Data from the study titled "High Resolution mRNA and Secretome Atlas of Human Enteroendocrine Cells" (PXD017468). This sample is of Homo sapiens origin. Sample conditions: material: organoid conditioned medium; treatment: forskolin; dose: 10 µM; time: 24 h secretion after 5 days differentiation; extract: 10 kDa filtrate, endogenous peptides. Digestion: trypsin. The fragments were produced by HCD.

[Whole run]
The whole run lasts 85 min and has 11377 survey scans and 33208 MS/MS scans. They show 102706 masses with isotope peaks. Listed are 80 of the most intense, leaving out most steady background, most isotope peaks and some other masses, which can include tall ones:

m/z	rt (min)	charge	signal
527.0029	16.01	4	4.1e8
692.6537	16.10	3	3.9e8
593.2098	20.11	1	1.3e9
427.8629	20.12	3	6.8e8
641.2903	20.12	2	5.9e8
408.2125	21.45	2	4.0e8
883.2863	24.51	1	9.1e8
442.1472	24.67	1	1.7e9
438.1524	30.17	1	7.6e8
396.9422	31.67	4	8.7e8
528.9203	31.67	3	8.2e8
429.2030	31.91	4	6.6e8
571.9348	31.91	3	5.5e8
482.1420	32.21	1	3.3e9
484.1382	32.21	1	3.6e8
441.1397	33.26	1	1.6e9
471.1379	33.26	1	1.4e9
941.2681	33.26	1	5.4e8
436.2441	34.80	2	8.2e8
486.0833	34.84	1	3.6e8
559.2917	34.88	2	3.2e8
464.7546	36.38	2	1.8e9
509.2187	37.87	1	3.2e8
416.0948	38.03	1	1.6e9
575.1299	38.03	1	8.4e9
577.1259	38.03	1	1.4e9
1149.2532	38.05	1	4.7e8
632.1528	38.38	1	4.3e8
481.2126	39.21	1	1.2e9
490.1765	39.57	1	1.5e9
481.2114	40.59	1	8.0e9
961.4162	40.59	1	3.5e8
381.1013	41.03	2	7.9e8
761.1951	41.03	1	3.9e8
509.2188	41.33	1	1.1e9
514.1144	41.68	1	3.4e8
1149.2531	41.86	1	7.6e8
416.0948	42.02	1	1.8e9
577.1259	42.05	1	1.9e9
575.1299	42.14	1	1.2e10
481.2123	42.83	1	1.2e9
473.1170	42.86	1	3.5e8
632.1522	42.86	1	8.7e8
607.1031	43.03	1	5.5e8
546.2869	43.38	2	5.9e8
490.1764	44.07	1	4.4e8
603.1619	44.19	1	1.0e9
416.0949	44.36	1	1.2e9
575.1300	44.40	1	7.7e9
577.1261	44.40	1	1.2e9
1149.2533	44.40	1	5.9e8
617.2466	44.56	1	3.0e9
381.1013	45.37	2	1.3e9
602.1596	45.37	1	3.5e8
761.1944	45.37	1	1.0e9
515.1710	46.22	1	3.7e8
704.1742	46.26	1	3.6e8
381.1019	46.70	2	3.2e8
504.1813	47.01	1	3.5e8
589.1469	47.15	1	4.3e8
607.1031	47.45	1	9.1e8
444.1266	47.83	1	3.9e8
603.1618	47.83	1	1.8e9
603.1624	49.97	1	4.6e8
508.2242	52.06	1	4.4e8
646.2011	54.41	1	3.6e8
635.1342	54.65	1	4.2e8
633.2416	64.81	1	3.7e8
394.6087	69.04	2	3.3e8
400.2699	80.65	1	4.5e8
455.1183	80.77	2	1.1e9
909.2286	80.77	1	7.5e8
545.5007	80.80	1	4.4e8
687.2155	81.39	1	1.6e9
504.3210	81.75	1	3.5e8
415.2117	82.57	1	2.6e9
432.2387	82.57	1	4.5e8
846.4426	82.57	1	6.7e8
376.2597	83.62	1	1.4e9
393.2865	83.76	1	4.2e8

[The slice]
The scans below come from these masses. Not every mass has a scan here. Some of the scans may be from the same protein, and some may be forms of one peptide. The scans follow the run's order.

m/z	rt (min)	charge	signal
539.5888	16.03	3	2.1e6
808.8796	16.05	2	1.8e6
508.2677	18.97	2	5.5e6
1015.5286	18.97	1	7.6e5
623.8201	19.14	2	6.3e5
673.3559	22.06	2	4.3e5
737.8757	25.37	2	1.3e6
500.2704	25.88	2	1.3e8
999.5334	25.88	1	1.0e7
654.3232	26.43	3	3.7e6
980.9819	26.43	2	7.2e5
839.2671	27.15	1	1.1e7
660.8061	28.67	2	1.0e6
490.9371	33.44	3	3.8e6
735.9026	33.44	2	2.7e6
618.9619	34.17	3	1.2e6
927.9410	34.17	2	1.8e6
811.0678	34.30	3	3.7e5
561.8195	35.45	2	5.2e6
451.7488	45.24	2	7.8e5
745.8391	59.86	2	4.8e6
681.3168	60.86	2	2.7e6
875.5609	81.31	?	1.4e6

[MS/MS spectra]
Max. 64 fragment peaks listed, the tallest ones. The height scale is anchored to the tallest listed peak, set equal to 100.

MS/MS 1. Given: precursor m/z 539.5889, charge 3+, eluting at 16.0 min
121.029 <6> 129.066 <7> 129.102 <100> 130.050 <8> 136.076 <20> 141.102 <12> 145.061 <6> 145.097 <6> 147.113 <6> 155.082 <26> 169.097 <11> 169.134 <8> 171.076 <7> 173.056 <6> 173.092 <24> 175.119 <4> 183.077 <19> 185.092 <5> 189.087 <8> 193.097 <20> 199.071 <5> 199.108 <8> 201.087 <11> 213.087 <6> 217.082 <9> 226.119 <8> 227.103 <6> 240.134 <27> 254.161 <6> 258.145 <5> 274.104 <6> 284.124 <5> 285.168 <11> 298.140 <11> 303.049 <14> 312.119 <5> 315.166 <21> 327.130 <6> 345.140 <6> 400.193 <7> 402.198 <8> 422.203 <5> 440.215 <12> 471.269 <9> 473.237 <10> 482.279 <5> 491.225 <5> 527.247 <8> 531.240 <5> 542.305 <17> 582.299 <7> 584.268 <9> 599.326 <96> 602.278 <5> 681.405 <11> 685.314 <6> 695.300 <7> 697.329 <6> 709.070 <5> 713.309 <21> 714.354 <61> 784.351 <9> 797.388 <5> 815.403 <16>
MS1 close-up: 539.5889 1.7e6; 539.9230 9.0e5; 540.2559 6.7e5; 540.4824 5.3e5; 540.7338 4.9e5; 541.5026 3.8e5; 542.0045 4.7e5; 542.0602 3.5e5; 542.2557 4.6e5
Annotated peaks:
ion	m/z
y3	315.166
y4	471.269
y5	542.305
y6	599.326
y7	714.354
y8	815.403
b2	201.087
b6	602.278
y3-NH3	298.140
y6-NH3	582.299
y7-NH3	697.329
y8-H2O	797.388
b2-H2O	183.077
b3-H2O	312.119
b4-H2O	440.215
b5-H2O	527.247
b6-H2O	584.268
b7-H2O	713.309
b8-H2O	784.351
a2	173.092
internal GA	129.066
internal SG	145.061
internal DG	173.056
internal TD-CO	189.087
internal TD-H2O	199.071
internal TD	217.082
internal PQ	226.119
internal EK-H2O	240.134
internal RP	254.161
internal EK	258.145
internal SGE	274.104
internal GAR	285.168
internal SGEA	345.140
internal DGAR	400.193
internal EKSG	402.198
Possible peptides:
#1 EAEKSGEATDGARPQA (confidence 0.99)
Protein: Chromogranin-A (CHGA, P10645)

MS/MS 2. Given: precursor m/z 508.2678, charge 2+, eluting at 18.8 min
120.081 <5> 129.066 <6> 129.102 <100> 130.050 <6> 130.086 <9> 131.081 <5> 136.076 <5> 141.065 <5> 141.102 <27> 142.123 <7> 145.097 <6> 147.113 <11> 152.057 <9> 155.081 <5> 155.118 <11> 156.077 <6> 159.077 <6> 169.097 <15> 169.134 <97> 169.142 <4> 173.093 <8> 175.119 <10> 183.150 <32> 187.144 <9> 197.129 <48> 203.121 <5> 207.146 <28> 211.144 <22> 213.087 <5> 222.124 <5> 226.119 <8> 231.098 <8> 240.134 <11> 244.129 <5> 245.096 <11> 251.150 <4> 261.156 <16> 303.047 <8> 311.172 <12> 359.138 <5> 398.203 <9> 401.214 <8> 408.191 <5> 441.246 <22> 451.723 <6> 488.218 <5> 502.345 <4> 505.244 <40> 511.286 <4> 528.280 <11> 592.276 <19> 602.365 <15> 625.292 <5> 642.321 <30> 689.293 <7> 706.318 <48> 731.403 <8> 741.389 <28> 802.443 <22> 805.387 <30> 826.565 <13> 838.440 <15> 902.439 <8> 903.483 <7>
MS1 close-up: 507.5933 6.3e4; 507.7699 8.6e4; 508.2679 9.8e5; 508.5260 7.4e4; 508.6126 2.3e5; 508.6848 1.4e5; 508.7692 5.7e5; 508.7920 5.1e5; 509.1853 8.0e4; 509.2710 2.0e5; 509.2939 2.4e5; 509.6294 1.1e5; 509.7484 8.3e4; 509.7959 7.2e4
Annotated peaks:
ion	m/z
y1	147.113
y2	261.156
y3	408.191
y4	505.244
y5	592.276
y6	706.318
y7	805.387
y8	902.439
y8++	451.723
b2	211.144
b5	511.286
y1-H2O	129.102
y1-NH3	130.086
y2-NH3	244.129
y4-CH4SO	441.246
y4-NH3	488.218
y5-CH4SO	528.280
y6-CH4SO	642.321
y6-NH3	689.293
y7-CH4SO	741.389
y8-CH4SO	838.440
a2	183.150
internal PVN	311.172
internal PM[+15.9949]N	359.138
internal PVNS	398.203
Possible peptides:
#1 LPVNSPM[+15.9949]NK (confidence 0.99)
Protein: Chromogranin-A (CHGA, P10645)

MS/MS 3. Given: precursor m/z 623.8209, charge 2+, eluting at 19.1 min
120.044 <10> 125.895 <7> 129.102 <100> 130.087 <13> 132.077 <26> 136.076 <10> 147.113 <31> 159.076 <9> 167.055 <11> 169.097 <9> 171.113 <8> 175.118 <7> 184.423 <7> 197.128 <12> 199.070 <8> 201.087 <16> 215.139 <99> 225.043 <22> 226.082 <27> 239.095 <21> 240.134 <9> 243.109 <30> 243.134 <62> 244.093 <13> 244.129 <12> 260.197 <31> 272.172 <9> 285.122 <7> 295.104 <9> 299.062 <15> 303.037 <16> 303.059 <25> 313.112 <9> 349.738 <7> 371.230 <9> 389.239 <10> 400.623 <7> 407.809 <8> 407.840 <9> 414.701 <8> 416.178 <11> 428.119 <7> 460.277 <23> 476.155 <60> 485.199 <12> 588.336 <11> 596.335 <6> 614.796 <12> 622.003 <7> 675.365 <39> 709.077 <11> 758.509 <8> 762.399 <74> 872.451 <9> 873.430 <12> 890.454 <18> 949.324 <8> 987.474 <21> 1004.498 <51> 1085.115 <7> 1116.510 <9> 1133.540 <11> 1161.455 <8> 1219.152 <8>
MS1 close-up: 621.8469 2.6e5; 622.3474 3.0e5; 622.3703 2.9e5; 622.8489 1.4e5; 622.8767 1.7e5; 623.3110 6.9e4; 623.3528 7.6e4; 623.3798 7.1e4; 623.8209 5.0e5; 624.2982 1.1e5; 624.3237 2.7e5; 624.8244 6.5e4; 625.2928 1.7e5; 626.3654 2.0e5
Annotated peaks:
ion	m/z
y1	147.113
y2	260.197
y3	389.239
y4	460.277
y5	588.336
y6	675.365
y7	762.399
y8	890.454
y9	1004.498
y10	1133.540
b2	243.134
y1-H2O	129.102
y1-NH3	130.087
y3-H2O	371.230
y8-H2O	872.451
y8-NH3	873.430
y9-NH3	987.474
y10-NH3	1116.510
a2	215.139
internal AE	201.087
internal EN-H2O	226.082
internal NQ	243.109
internal EN	244.093
internal SQAE	416.178
Possible peptides:
#1 LENQSSQAELK (confidence 0.99)
Protein: Chromogranin-A (CHGA, P10645)

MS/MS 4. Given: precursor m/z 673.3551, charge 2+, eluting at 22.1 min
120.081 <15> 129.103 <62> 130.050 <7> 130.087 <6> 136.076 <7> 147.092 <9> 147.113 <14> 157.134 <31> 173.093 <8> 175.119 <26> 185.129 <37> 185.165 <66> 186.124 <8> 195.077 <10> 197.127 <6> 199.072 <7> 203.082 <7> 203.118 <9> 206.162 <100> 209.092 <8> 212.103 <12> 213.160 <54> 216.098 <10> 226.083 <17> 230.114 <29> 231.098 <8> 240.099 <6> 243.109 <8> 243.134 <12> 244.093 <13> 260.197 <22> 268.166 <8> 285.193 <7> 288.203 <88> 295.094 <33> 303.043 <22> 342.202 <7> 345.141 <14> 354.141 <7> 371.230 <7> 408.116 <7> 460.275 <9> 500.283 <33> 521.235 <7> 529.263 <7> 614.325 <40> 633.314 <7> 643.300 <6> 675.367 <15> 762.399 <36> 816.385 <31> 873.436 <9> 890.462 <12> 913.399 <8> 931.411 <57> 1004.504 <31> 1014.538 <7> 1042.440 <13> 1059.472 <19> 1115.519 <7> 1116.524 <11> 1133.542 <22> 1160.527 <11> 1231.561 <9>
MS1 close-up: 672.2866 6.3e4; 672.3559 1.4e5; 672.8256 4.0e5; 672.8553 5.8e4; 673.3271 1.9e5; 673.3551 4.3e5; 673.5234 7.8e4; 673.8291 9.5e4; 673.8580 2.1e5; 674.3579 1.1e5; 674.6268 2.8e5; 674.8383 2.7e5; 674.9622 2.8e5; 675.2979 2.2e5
Relative to scan 3, the neutral mass is about 99.07 Da heavier. Shared peaks include that scan's y1, y2, y4, y6, y7, y8, y9 and y10. Moved by the same mass: that scan's b2 to 342.202 (b3 here).
Annotated peaks:
ion	m/z
y1	147.113
y2	260.197
y4	460.275
y6	675.367
y7	762.399
y8	890.462
y9	1004.504
y10	1133.542
b2	213.160
b3	342.202
y1-H2O	129.103
y1-NH3	130.087
y3-H2O	371.230
y8-NH3	873.436
y10-NH3	1116.524
a2	185.165
Possible peptides:
#1 VLENQSSQAELK (confidence 0.99)
Protein: Chromogranin-A (CHGA, P10645)

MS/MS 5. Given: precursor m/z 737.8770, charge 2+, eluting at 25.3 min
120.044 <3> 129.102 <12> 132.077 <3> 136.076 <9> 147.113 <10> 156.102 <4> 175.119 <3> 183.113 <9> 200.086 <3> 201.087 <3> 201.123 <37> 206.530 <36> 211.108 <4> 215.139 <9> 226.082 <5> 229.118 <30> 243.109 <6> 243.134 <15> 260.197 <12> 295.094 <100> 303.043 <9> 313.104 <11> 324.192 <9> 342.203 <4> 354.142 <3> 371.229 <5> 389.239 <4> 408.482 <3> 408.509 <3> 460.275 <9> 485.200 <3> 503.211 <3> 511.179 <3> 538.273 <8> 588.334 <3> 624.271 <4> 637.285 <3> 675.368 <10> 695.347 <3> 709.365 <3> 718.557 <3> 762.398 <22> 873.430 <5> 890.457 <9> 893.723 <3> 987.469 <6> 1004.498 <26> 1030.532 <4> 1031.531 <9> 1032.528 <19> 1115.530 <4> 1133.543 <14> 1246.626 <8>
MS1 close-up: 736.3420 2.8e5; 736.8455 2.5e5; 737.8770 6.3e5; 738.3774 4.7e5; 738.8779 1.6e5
Against scan 4, the neutral mass is about 129.04 Da heavier. The peaks in common include scan 4's y1, y2, y4, y6, y7, y8, y9 and y10. Shifted by that mass: scan 4's b2 to 342.203 (b3 here).
Annotated peaks:
ion	m/z
y1	147.113
y2	260.197
y3	389.239
y4	460.275
y5	588.334
y6	675.368
y7	762.398
y8	890.457
y9	1004.498
y10	1133.543
y11	1246.626
b2	229.118
b3	342.203
y1-H2O	129.102
y3-H2O	371.229
y8-NH3	873.430
y9-NH3	987.469
y10-H2O	1115.530
b2-H2O	211.108
b3-H2O	324.192
a2	201.123
internal AE	201.087
internal LE-CO	215.139
internal NQ	243.109
internal LE	243.134
Possible peptides:
#1 EVLENQSSQAELK (confidence 0.99)
Protein: Chromogranin-A (CHGA, P10645)

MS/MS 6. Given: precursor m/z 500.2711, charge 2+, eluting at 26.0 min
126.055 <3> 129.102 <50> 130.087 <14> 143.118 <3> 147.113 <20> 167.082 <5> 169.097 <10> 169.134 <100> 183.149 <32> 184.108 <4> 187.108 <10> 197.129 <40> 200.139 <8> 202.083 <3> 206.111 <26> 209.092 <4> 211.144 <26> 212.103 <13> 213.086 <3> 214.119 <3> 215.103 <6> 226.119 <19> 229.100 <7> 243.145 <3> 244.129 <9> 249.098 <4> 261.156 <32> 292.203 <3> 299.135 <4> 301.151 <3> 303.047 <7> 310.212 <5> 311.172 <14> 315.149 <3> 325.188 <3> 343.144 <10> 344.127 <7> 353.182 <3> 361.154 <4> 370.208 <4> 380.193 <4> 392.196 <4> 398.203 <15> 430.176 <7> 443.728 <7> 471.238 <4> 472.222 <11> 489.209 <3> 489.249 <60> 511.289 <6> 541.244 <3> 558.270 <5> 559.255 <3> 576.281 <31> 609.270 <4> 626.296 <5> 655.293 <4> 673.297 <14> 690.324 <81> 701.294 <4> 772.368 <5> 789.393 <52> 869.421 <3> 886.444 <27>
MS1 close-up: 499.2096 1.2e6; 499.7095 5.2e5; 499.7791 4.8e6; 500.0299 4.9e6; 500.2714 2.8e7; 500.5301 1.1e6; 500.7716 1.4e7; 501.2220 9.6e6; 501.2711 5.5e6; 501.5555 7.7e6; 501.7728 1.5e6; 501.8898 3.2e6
Against scan 2, the neutral mass is about 15.99 Da lighter. The peaks in common include that scan's b2, b5, y1 and y2. Moved by the same mass: scan 2's y3 to 392.196, y4 to 489.249, y5 to 576.281, y6 to 690.324, y7 to 789.393.
Annotated peaks:
ion	m/z
y1	147.113
y2	261.156
y3	392.196
y4	489.249
y5	576.281
y6	690.324
y7	789.393
y8	886.444
y8++	443.728
b2	211.144
b3	310.212
b5	511.289
y1-H2O	129.102
y1-NH3	130.087
y2-H2O	243.145
y2-NH3	244.129
y4-H2O	471.238
y4-NH3	472.222
y5-H2O	558.270
y5-NH3	559.255
y6-NH3	673.297
y7-NH3	772.368
y8-NH3	869.421
b3-H2O	292.203
a2	183.149
internal PV-CO	169.134
internal PV	197.129
internal NS	202.083
internal VN	214.119
internal PM	229.100
internal NSP	299.135
internal VNS	301.151
internal PVN	311.172
internal PMN	343.144
internal PVNS	398.203
internal NSPM	430.176
internal PVNSPM	626.296
Possible peptides:
#1 LPVNSPMNK (confidence 0.99)
Protein: Chromogranin-A (CHGA, P10645)

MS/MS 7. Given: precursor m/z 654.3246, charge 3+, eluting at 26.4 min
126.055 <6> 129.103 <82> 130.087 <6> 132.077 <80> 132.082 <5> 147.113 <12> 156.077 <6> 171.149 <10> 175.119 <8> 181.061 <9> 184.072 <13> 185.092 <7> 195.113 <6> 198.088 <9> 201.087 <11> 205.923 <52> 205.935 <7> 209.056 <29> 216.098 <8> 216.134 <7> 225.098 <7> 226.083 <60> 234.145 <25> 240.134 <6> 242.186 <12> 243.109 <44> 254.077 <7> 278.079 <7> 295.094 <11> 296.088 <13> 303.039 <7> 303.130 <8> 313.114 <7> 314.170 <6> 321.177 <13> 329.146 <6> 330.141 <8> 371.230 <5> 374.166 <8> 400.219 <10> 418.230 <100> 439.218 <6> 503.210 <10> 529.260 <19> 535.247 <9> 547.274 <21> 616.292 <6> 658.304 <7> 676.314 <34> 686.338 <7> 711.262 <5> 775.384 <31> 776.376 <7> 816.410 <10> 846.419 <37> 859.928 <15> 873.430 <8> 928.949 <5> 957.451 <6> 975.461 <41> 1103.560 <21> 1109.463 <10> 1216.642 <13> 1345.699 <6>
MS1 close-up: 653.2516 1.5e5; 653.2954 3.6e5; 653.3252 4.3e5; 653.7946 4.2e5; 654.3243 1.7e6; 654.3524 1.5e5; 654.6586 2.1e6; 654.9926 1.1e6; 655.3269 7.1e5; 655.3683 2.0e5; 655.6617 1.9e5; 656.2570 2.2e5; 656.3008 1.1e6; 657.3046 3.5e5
Annotated peaks:
ion	m/z
y1	147.113
y2	234.145
y3	321.177
y4	418.230
y5	547.274
y6	676.314
y7	775.384
y8	846.419
y9	975.461
y10	1103.560
y11	1216.642
y15++	816.410
y16++	859.928
b2	243.109
b3	330.141
y1-H2O	129.103
y1-NH3	130.087
y2-H2O	216.134
y4-H2O	400.219
y5-H2O	529.260
y6-H2O	658.304
y9-H2O	957.451
b2-H2O	225.098
b2-NH3	226.083
b3-NH3	313.114
internal PS	185.092
internal QS-H2O	198.088
internal AE	201.087
internal QS	216.098
internal LK	242.186
internal QSS	303.130
internal AEL	314.170
internal QAE	329.146
internal ELK	371.230
internal SSQA	374.166
Possible peptides:
#1 NQSSQAELKEAVEEPSSK (confidence 0.99)
Protein: Chromogranin-A (CHGA, P10645)

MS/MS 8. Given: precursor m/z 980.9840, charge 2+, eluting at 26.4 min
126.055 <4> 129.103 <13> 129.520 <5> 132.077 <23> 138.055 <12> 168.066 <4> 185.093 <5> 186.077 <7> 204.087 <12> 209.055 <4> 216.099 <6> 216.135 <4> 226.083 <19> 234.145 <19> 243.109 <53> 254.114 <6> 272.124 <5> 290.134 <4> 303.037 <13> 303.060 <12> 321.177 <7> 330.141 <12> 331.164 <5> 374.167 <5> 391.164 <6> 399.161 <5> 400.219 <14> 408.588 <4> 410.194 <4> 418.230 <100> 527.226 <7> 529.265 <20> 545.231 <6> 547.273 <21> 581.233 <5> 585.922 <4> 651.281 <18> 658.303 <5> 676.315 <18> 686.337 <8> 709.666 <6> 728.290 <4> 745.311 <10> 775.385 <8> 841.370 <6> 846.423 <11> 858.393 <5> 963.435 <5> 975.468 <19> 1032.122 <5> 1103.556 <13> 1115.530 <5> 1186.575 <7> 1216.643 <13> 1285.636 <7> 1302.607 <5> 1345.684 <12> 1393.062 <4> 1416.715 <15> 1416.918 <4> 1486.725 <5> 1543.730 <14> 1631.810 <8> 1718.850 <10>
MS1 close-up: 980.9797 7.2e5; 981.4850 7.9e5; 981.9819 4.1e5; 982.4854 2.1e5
Same neutral mass as scan 7, in a different charge state and at about the same time. Recurring here: scan 7's y4, y5, y6, y7, y8, y9, y10 and y11.
Annotated peaks:
ion	m/z
y2	234.145
y3	321.177
y4	418.230
y5	547.273
y6	676.315
y7	775.385
y8	846.423
y9	975.468
y10	1103.556
y11	1216.643
y12	1345.684
y13	1416.715
y15	1631.810
y16	1718.850
b2	243.109
b3	330.141
b5	545.231
b7	745.311
b8	858.393
b10	1115.530
b11	1186.575
b12	1285.636
b14	1543.730
y1-H2O	129.103
y2-H2O	216.135
y4-H2O	400.219
y5-H2O	529.265
y6-H2O	658.303
b2-NH3	226.083
b4-H2O	399.161
b5-H2O	527.226
b7-NH3	728.290
b8-NH3	841.370
internal PS	185.093
internal QS	216.099
internal PSS-H2O	254.114
internal PSS	272.124
internal SSQA	374.167
Possible peptides:
#1 NQSSQAELKEAVEEPSSK (confidence 0.99)
Protein: Chromogranin-A (CHGA, P10645)

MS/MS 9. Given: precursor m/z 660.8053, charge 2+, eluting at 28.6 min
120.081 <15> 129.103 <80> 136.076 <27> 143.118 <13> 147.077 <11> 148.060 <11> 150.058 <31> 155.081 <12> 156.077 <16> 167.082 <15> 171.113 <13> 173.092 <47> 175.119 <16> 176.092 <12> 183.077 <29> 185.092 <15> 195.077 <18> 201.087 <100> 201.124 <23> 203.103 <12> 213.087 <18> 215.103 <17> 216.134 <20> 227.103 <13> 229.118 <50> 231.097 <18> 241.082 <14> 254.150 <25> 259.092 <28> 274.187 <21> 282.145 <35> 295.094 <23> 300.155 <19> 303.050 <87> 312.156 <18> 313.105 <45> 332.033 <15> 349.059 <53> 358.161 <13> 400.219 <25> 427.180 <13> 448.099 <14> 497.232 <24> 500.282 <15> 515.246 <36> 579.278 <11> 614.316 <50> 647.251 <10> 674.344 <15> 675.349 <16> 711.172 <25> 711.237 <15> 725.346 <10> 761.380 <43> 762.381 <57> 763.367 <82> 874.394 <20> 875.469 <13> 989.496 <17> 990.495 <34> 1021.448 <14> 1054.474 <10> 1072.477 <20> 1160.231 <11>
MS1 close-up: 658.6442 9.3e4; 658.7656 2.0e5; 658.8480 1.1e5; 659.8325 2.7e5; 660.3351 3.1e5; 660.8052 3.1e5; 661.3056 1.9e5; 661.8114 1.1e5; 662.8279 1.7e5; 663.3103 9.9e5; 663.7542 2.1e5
Annotated peaks:
ion	m/z
y1	150.058
y5	579.278
y7	763.367
y9	1021.448
b2	201.087
b3	300.155
b10	1072.477
y8-H2O	874.394
b2-H2O	183.077
b3-H2O	282.145
b10-H2O	1054.474
a2	173.092
internal VEE	358.161
internal PSSK	400.219
internal PSSKD	515.246
internal PSSKDV	614.316
Possible peptides:
#1 EAVEEPSSKDVM (confidence 0.99)
Protein: Chromogranin-A (CHGA, P10645)

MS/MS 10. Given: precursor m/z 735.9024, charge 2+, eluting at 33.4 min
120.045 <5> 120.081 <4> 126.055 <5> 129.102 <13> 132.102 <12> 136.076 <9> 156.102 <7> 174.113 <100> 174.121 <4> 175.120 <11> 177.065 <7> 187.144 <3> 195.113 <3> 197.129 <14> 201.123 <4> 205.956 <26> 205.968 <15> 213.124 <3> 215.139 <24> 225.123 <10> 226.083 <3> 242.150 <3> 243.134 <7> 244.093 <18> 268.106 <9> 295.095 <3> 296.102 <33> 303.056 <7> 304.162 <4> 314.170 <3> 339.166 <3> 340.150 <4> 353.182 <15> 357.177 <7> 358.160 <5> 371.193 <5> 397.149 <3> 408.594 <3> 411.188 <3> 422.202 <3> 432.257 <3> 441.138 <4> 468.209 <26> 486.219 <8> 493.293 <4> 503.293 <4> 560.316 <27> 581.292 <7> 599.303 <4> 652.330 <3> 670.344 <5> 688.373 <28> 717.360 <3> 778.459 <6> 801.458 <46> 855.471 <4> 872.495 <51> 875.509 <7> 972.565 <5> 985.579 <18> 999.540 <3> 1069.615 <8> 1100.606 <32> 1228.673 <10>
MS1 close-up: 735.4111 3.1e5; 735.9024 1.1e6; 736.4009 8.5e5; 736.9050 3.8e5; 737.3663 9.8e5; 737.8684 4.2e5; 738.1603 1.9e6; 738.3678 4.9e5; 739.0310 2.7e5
Annotated peaks:
ion	m/z
y1	175.120
y2	304.162
y3	432.257
y4	503.293
y5	560.316
y6	688.373
y7	801.458
y8	872.495
y9	985.579
y9++	493.293
y10	1100.606
y11	1228.673
b2	243.134
b3	371.193
b4	486.219
b5	599.303
b6	670.344
y8-NH3	855.471
b2-H2O	225.123
b3-H2O	353.182
b4-H2O	468.209
b5-H2O	581.292
b6-H2O	652.330
a2	215.139
internal LQ	242.150
internal QD	244.093
internal LQD	357.177
Possible peptides:
#1 ELQDLALQGAKER (confidence 0.99)
Protein: Chromogranin-A (CHGA, P10645)

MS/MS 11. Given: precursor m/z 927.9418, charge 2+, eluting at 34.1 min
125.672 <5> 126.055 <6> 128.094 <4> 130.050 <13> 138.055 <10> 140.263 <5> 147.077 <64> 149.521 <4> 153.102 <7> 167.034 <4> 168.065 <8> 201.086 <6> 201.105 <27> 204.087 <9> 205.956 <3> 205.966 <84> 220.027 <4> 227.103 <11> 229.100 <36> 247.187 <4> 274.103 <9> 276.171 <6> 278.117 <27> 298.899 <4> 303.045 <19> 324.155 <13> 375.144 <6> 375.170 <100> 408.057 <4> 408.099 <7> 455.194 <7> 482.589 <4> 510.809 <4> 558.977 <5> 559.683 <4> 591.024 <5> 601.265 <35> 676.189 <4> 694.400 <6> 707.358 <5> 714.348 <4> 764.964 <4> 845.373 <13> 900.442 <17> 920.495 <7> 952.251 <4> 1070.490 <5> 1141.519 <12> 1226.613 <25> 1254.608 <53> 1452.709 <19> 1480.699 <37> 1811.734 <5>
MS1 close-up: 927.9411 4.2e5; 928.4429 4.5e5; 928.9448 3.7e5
Annotated peaks:
ion	m/z
y1	147.077
y2	278.117
y3	375.170
y5	601.265
y6	714.348
b3	274.103
b9	845.373
b11	1070.490
b12	1141.519
b13	1254.608
b15	1480.699
y1-NH3	130.050
a13	1226.613
a15	1452.709
internal EA	201.086
internal PM-CO	201.105
internal PE	227.103
internal PM	229.100
internal PEP	324.155
internal PEPM	455.194
Possible peptides:
#1 SGEATDGARPQALPEPMQ (confidence 0.90)
Protein: Chromogranin-A (CHGA, P10645)

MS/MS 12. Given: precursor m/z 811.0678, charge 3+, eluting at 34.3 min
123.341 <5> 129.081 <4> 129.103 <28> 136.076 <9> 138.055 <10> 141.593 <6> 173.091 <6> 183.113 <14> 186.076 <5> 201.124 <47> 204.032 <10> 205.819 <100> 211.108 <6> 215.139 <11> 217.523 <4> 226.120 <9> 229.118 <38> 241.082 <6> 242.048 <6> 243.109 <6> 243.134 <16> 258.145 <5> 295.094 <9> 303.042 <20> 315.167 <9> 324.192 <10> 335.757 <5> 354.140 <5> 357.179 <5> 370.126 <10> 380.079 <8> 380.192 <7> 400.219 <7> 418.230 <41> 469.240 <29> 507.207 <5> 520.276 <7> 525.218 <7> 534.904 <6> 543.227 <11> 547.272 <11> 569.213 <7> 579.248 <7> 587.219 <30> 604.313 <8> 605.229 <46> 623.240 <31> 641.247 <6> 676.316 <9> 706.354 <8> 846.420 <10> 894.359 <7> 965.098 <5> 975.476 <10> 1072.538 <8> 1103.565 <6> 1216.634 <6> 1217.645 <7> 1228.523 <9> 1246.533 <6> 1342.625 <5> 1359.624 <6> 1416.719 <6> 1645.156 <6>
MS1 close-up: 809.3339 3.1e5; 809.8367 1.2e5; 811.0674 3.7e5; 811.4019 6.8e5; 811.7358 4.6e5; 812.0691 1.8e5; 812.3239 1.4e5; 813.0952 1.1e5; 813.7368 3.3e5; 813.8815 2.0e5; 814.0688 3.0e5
Compared with scan 8, the neutral mass is about 470.23 Da heavier. Shared peaks include that scan's y4, y5, y6, y8, y10, y11 and y13.
Annotated peaks:
ion	m/z
y4	418.230
y5	547.272
y6	676.316
y8	846.420
y10	1103.565
y11	1216.634
y13	1416.719
b2	229.118
y1-H2O	129.103
y4-H2O	400.219
b2-H2O	211.108
b3-H2O	324.192
a2	201.124
internal LEN	357.179
y11 M+1	1217.645
Possible peptides:
#1 EVLENQSSQAELKEAVEEPSSK (confidence 0.90)
Protein: Chromogranin-A (CHGA, P10645)

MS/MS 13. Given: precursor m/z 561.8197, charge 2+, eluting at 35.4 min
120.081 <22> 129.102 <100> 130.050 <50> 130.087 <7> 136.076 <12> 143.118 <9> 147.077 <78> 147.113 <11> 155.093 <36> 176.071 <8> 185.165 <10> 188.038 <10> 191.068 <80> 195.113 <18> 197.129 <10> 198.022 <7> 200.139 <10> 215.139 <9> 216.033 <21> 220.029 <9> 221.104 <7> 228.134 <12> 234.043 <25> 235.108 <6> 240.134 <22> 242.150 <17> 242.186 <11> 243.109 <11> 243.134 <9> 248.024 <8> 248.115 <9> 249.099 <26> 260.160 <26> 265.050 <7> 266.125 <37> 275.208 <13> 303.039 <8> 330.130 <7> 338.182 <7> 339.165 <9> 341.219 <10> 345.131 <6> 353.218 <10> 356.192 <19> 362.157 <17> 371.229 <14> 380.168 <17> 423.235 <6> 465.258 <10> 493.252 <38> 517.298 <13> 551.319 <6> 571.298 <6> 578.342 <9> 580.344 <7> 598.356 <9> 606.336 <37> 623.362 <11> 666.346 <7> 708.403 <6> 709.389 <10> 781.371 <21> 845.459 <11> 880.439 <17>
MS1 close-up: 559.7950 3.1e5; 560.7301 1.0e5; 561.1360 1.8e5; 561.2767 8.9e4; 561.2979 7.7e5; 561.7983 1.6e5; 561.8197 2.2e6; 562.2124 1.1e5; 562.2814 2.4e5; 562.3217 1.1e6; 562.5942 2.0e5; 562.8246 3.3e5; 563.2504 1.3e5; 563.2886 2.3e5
Annotated peaks:
ion	m/z
y1	147.077
y2	260.160
y4	517.298
b2	266.125
b3	380.168
b4	493.252
b5	606.336
y1-NH3	130.050
y2-H2O	242.150
y2-NH3	243.134
b2-H2O	248.115
b2-NH3	249.099
b3-H2O	362.157
b7-H2O	845.459
b7-H2O++	423.235
a4	465.258
a5	578.342
internal NLL	341.219
internal LKE-H2O	353.218
internal QNL	356.192
internal LKE	371.229
Possible peptides:
#1 HQNLLKELQ (confidence 0.99)
Protein: Chromogranin-A (CHGA, P10645)

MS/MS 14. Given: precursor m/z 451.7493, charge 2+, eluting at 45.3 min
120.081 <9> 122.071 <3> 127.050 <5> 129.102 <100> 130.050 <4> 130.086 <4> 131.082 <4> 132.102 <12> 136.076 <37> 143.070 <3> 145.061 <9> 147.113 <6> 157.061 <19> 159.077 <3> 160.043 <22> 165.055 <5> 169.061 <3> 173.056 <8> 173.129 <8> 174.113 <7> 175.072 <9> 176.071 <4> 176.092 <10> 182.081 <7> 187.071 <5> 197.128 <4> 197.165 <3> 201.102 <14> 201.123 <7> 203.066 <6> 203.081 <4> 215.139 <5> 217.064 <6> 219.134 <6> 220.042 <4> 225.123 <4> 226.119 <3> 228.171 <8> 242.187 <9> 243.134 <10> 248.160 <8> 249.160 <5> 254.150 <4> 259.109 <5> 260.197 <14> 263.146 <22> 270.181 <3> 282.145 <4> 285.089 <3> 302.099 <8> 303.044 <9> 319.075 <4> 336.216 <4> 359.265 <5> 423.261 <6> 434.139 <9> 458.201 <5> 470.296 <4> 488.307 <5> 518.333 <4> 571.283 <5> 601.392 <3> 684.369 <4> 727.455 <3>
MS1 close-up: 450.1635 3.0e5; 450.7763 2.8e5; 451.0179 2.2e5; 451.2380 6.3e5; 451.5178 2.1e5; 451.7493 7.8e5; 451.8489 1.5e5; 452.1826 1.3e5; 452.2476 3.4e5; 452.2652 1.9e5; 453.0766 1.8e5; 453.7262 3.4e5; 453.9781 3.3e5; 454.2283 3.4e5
Annotated peaks:
ion	m/z
y1	132.102
y2	219.134
b2	173.056
b3	302.099
b4	458.201
b5	571.283
b6	684.369
y2-H2O	201.123
a2	145.061
Possible peptides:
#1 GDERILSI (confidence 0.80)
#2 ADDILDLK (confidence 0.05)
More than one sequence is compatible with the scan.
Protein: Chromogranin-A (CHGA, P10645), if the peptide is right

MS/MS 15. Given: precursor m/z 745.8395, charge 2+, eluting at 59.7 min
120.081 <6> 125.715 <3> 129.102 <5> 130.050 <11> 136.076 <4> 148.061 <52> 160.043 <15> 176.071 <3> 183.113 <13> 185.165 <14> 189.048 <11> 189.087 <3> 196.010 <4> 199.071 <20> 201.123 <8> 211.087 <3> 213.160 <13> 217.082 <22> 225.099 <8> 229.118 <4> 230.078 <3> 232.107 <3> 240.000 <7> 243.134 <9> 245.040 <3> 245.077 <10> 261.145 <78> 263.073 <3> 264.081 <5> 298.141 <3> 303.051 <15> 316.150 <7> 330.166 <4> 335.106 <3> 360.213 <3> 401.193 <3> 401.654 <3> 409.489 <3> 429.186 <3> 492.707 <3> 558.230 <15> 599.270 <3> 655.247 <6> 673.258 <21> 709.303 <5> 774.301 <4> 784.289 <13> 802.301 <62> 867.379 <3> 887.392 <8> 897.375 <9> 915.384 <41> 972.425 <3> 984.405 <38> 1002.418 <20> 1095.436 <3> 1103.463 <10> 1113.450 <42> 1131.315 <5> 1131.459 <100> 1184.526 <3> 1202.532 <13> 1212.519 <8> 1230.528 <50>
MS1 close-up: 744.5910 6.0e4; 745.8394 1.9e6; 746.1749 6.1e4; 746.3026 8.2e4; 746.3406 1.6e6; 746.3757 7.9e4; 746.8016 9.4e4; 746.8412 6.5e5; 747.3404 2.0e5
Annotated peaks:
ion	m/z
y1	148.061
y2	261.145
y3	360.213
b2	225.099
b4	429.186
b5	558.230
b6	673.258
b7	802.301
b7++	401.654
b8	915.384
b9	1002.418
b10	1131.459
b11	1230.528
y1-H2O	130.050
y2-H2O	243.134
b6-H2O	655.247
b7-H2O	784.289
b8-H2O	897.375
b9-H2O	984.405
b9-H2O++	492.707
b10-H2O	1113.450
b11-H2O	1212.519
a4	401.193
a7	774.301
a8	887.392
a10	1103.463
a11	1202.532
internal LS-H2O	183.113
internal VL-CO	185.165
internal SE-CO	189.087
internal SE-H2O	199.071
internal LS	201.123
internal VL	213.160
internal SE	217.082
internal EV	229.118
internal ED	245.077
internal SEV-H2O	298.141
internal SEV	316.150
internal ELS	330.166
imm(F)	120.081
Possible peptides:
#1 HSGFEDELSEVLE (confidence 0.99)
Protein: Chromogranin-A (CHGA, P10645)

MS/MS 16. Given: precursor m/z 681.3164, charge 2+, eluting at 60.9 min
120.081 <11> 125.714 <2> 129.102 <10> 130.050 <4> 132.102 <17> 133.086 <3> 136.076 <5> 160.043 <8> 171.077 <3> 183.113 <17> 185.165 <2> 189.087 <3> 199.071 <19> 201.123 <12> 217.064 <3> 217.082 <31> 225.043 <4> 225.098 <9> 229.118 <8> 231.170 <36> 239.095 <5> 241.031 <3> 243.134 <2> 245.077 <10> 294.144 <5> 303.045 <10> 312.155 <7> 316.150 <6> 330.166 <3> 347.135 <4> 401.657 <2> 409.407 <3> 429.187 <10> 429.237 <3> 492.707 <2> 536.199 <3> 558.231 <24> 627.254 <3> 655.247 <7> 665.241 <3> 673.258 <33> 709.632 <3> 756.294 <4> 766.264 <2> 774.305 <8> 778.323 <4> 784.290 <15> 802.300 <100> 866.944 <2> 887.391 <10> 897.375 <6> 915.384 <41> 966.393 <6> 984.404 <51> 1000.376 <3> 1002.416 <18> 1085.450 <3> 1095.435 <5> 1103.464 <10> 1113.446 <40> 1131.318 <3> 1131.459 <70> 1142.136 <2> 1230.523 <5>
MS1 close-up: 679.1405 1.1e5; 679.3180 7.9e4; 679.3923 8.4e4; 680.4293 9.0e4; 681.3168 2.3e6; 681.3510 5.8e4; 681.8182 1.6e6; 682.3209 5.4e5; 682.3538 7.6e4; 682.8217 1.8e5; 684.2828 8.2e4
Relative to scan 15, this peptide measures about 129.05 Da lighter. Shared peaks include scan 15's b5, b6, b7, b7++, b8, b9, b10 and b11. Moved by the same mass: that scan's y2 to 132.102 (y1 here), y3 to 231.170 (y2 here).
Annotated peaks:
ion	m/z
y1	132.102
y2	231.170
b2	225.098
b4	429.187
b5	558.231
b6	673.258
b7	802.300
b7++	401.657
b8	915.384
b9	1002.416
b10	1131.459
b11	1230.523
y4-H2O	429.237
b6-H2O	655.247
b7-H2O	784.290
b8-H2O	897.375
b9-H2O	984.404
b9-H2O++	492.707
b10-H2O	1113.446
a7	774.305
a8	887.391
a10	1103.464
internal LS-H2O	183.113
internal SE-CO	189.087
internal SE-H2O	199.071
internal LS	201.123
internal SE	217.082
internal EV	229.118
internal EL	243.134
internal ED	245.077
internal ELS-H2O	312.155
internal SEV	316.150
internal ELS	330.166
imm(F)	120.081
Possible peptides:
#1 HSGFEDELSEVL (confidence 0.99)
Protein: Chromogranin-A (CHGA, P10645)

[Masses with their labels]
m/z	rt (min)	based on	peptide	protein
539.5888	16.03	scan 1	EAEKSGEATDGARPQA	CHGA
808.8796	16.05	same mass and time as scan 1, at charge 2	EAEKSGEATDGARPQA	CHGA
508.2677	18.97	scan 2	LPVNSPM[+15.9949]NK	CHGA
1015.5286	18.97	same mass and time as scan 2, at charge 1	LPVNSPM[+15.9949]NK	CHGA
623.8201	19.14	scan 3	LENQSSQAELK	CHGA
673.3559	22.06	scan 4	VLENQSSQAELK	CHGA
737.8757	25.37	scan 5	EVLENQSSQAELK	CHGA
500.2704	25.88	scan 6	LPVNSPMNK	CHGA
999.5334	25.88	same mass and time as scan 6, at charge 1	LPVNSPMNK	CHGA
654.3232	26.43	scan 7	NQSSQAELKEAVEEPSSK	CHGA
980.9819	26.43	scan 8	NQSSQAELKEAVEEPSSK	CHGA
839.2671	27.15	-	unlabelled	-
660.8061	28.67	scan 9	EAVEEPSSKDVM	CHGA
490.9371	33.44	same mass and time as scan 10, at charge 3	ELQDLALQGAKER	CHGA
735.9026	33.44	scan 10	ELQDLALQGAKER	CHGA
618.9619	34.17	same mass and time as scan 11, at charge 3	SGEATDGARPQALPEPMQ	CHGA
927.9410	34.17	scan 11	SGEATDGARPQALPEPMQ	CHGA
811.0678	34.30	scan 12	EVLENQSSQAELKEAVEEPSSK	CHGA
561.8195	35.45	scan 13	HQNLLKELQ	CHGA
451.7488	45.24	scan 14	GDERILSI (uncertain)	CHGA, if the peptide is right
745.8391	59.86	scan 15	HSGFEDELSEVLE	CHGA
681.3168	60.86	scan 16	HSGFEDELSEVL	CHGA
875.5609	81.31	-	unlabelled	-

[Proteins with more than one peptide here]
- Scans 1, 2, 3, 4, 5, 6, 7, 8, 9, 10, 11, 12, 13, 15 and 16: 13 peptides of Chromogranin-A (CHGA, P10645). These scans cover residues 19-27, 72-90, 97-130 and 138-159 of its 457 residues. Scan 14 may belong here too.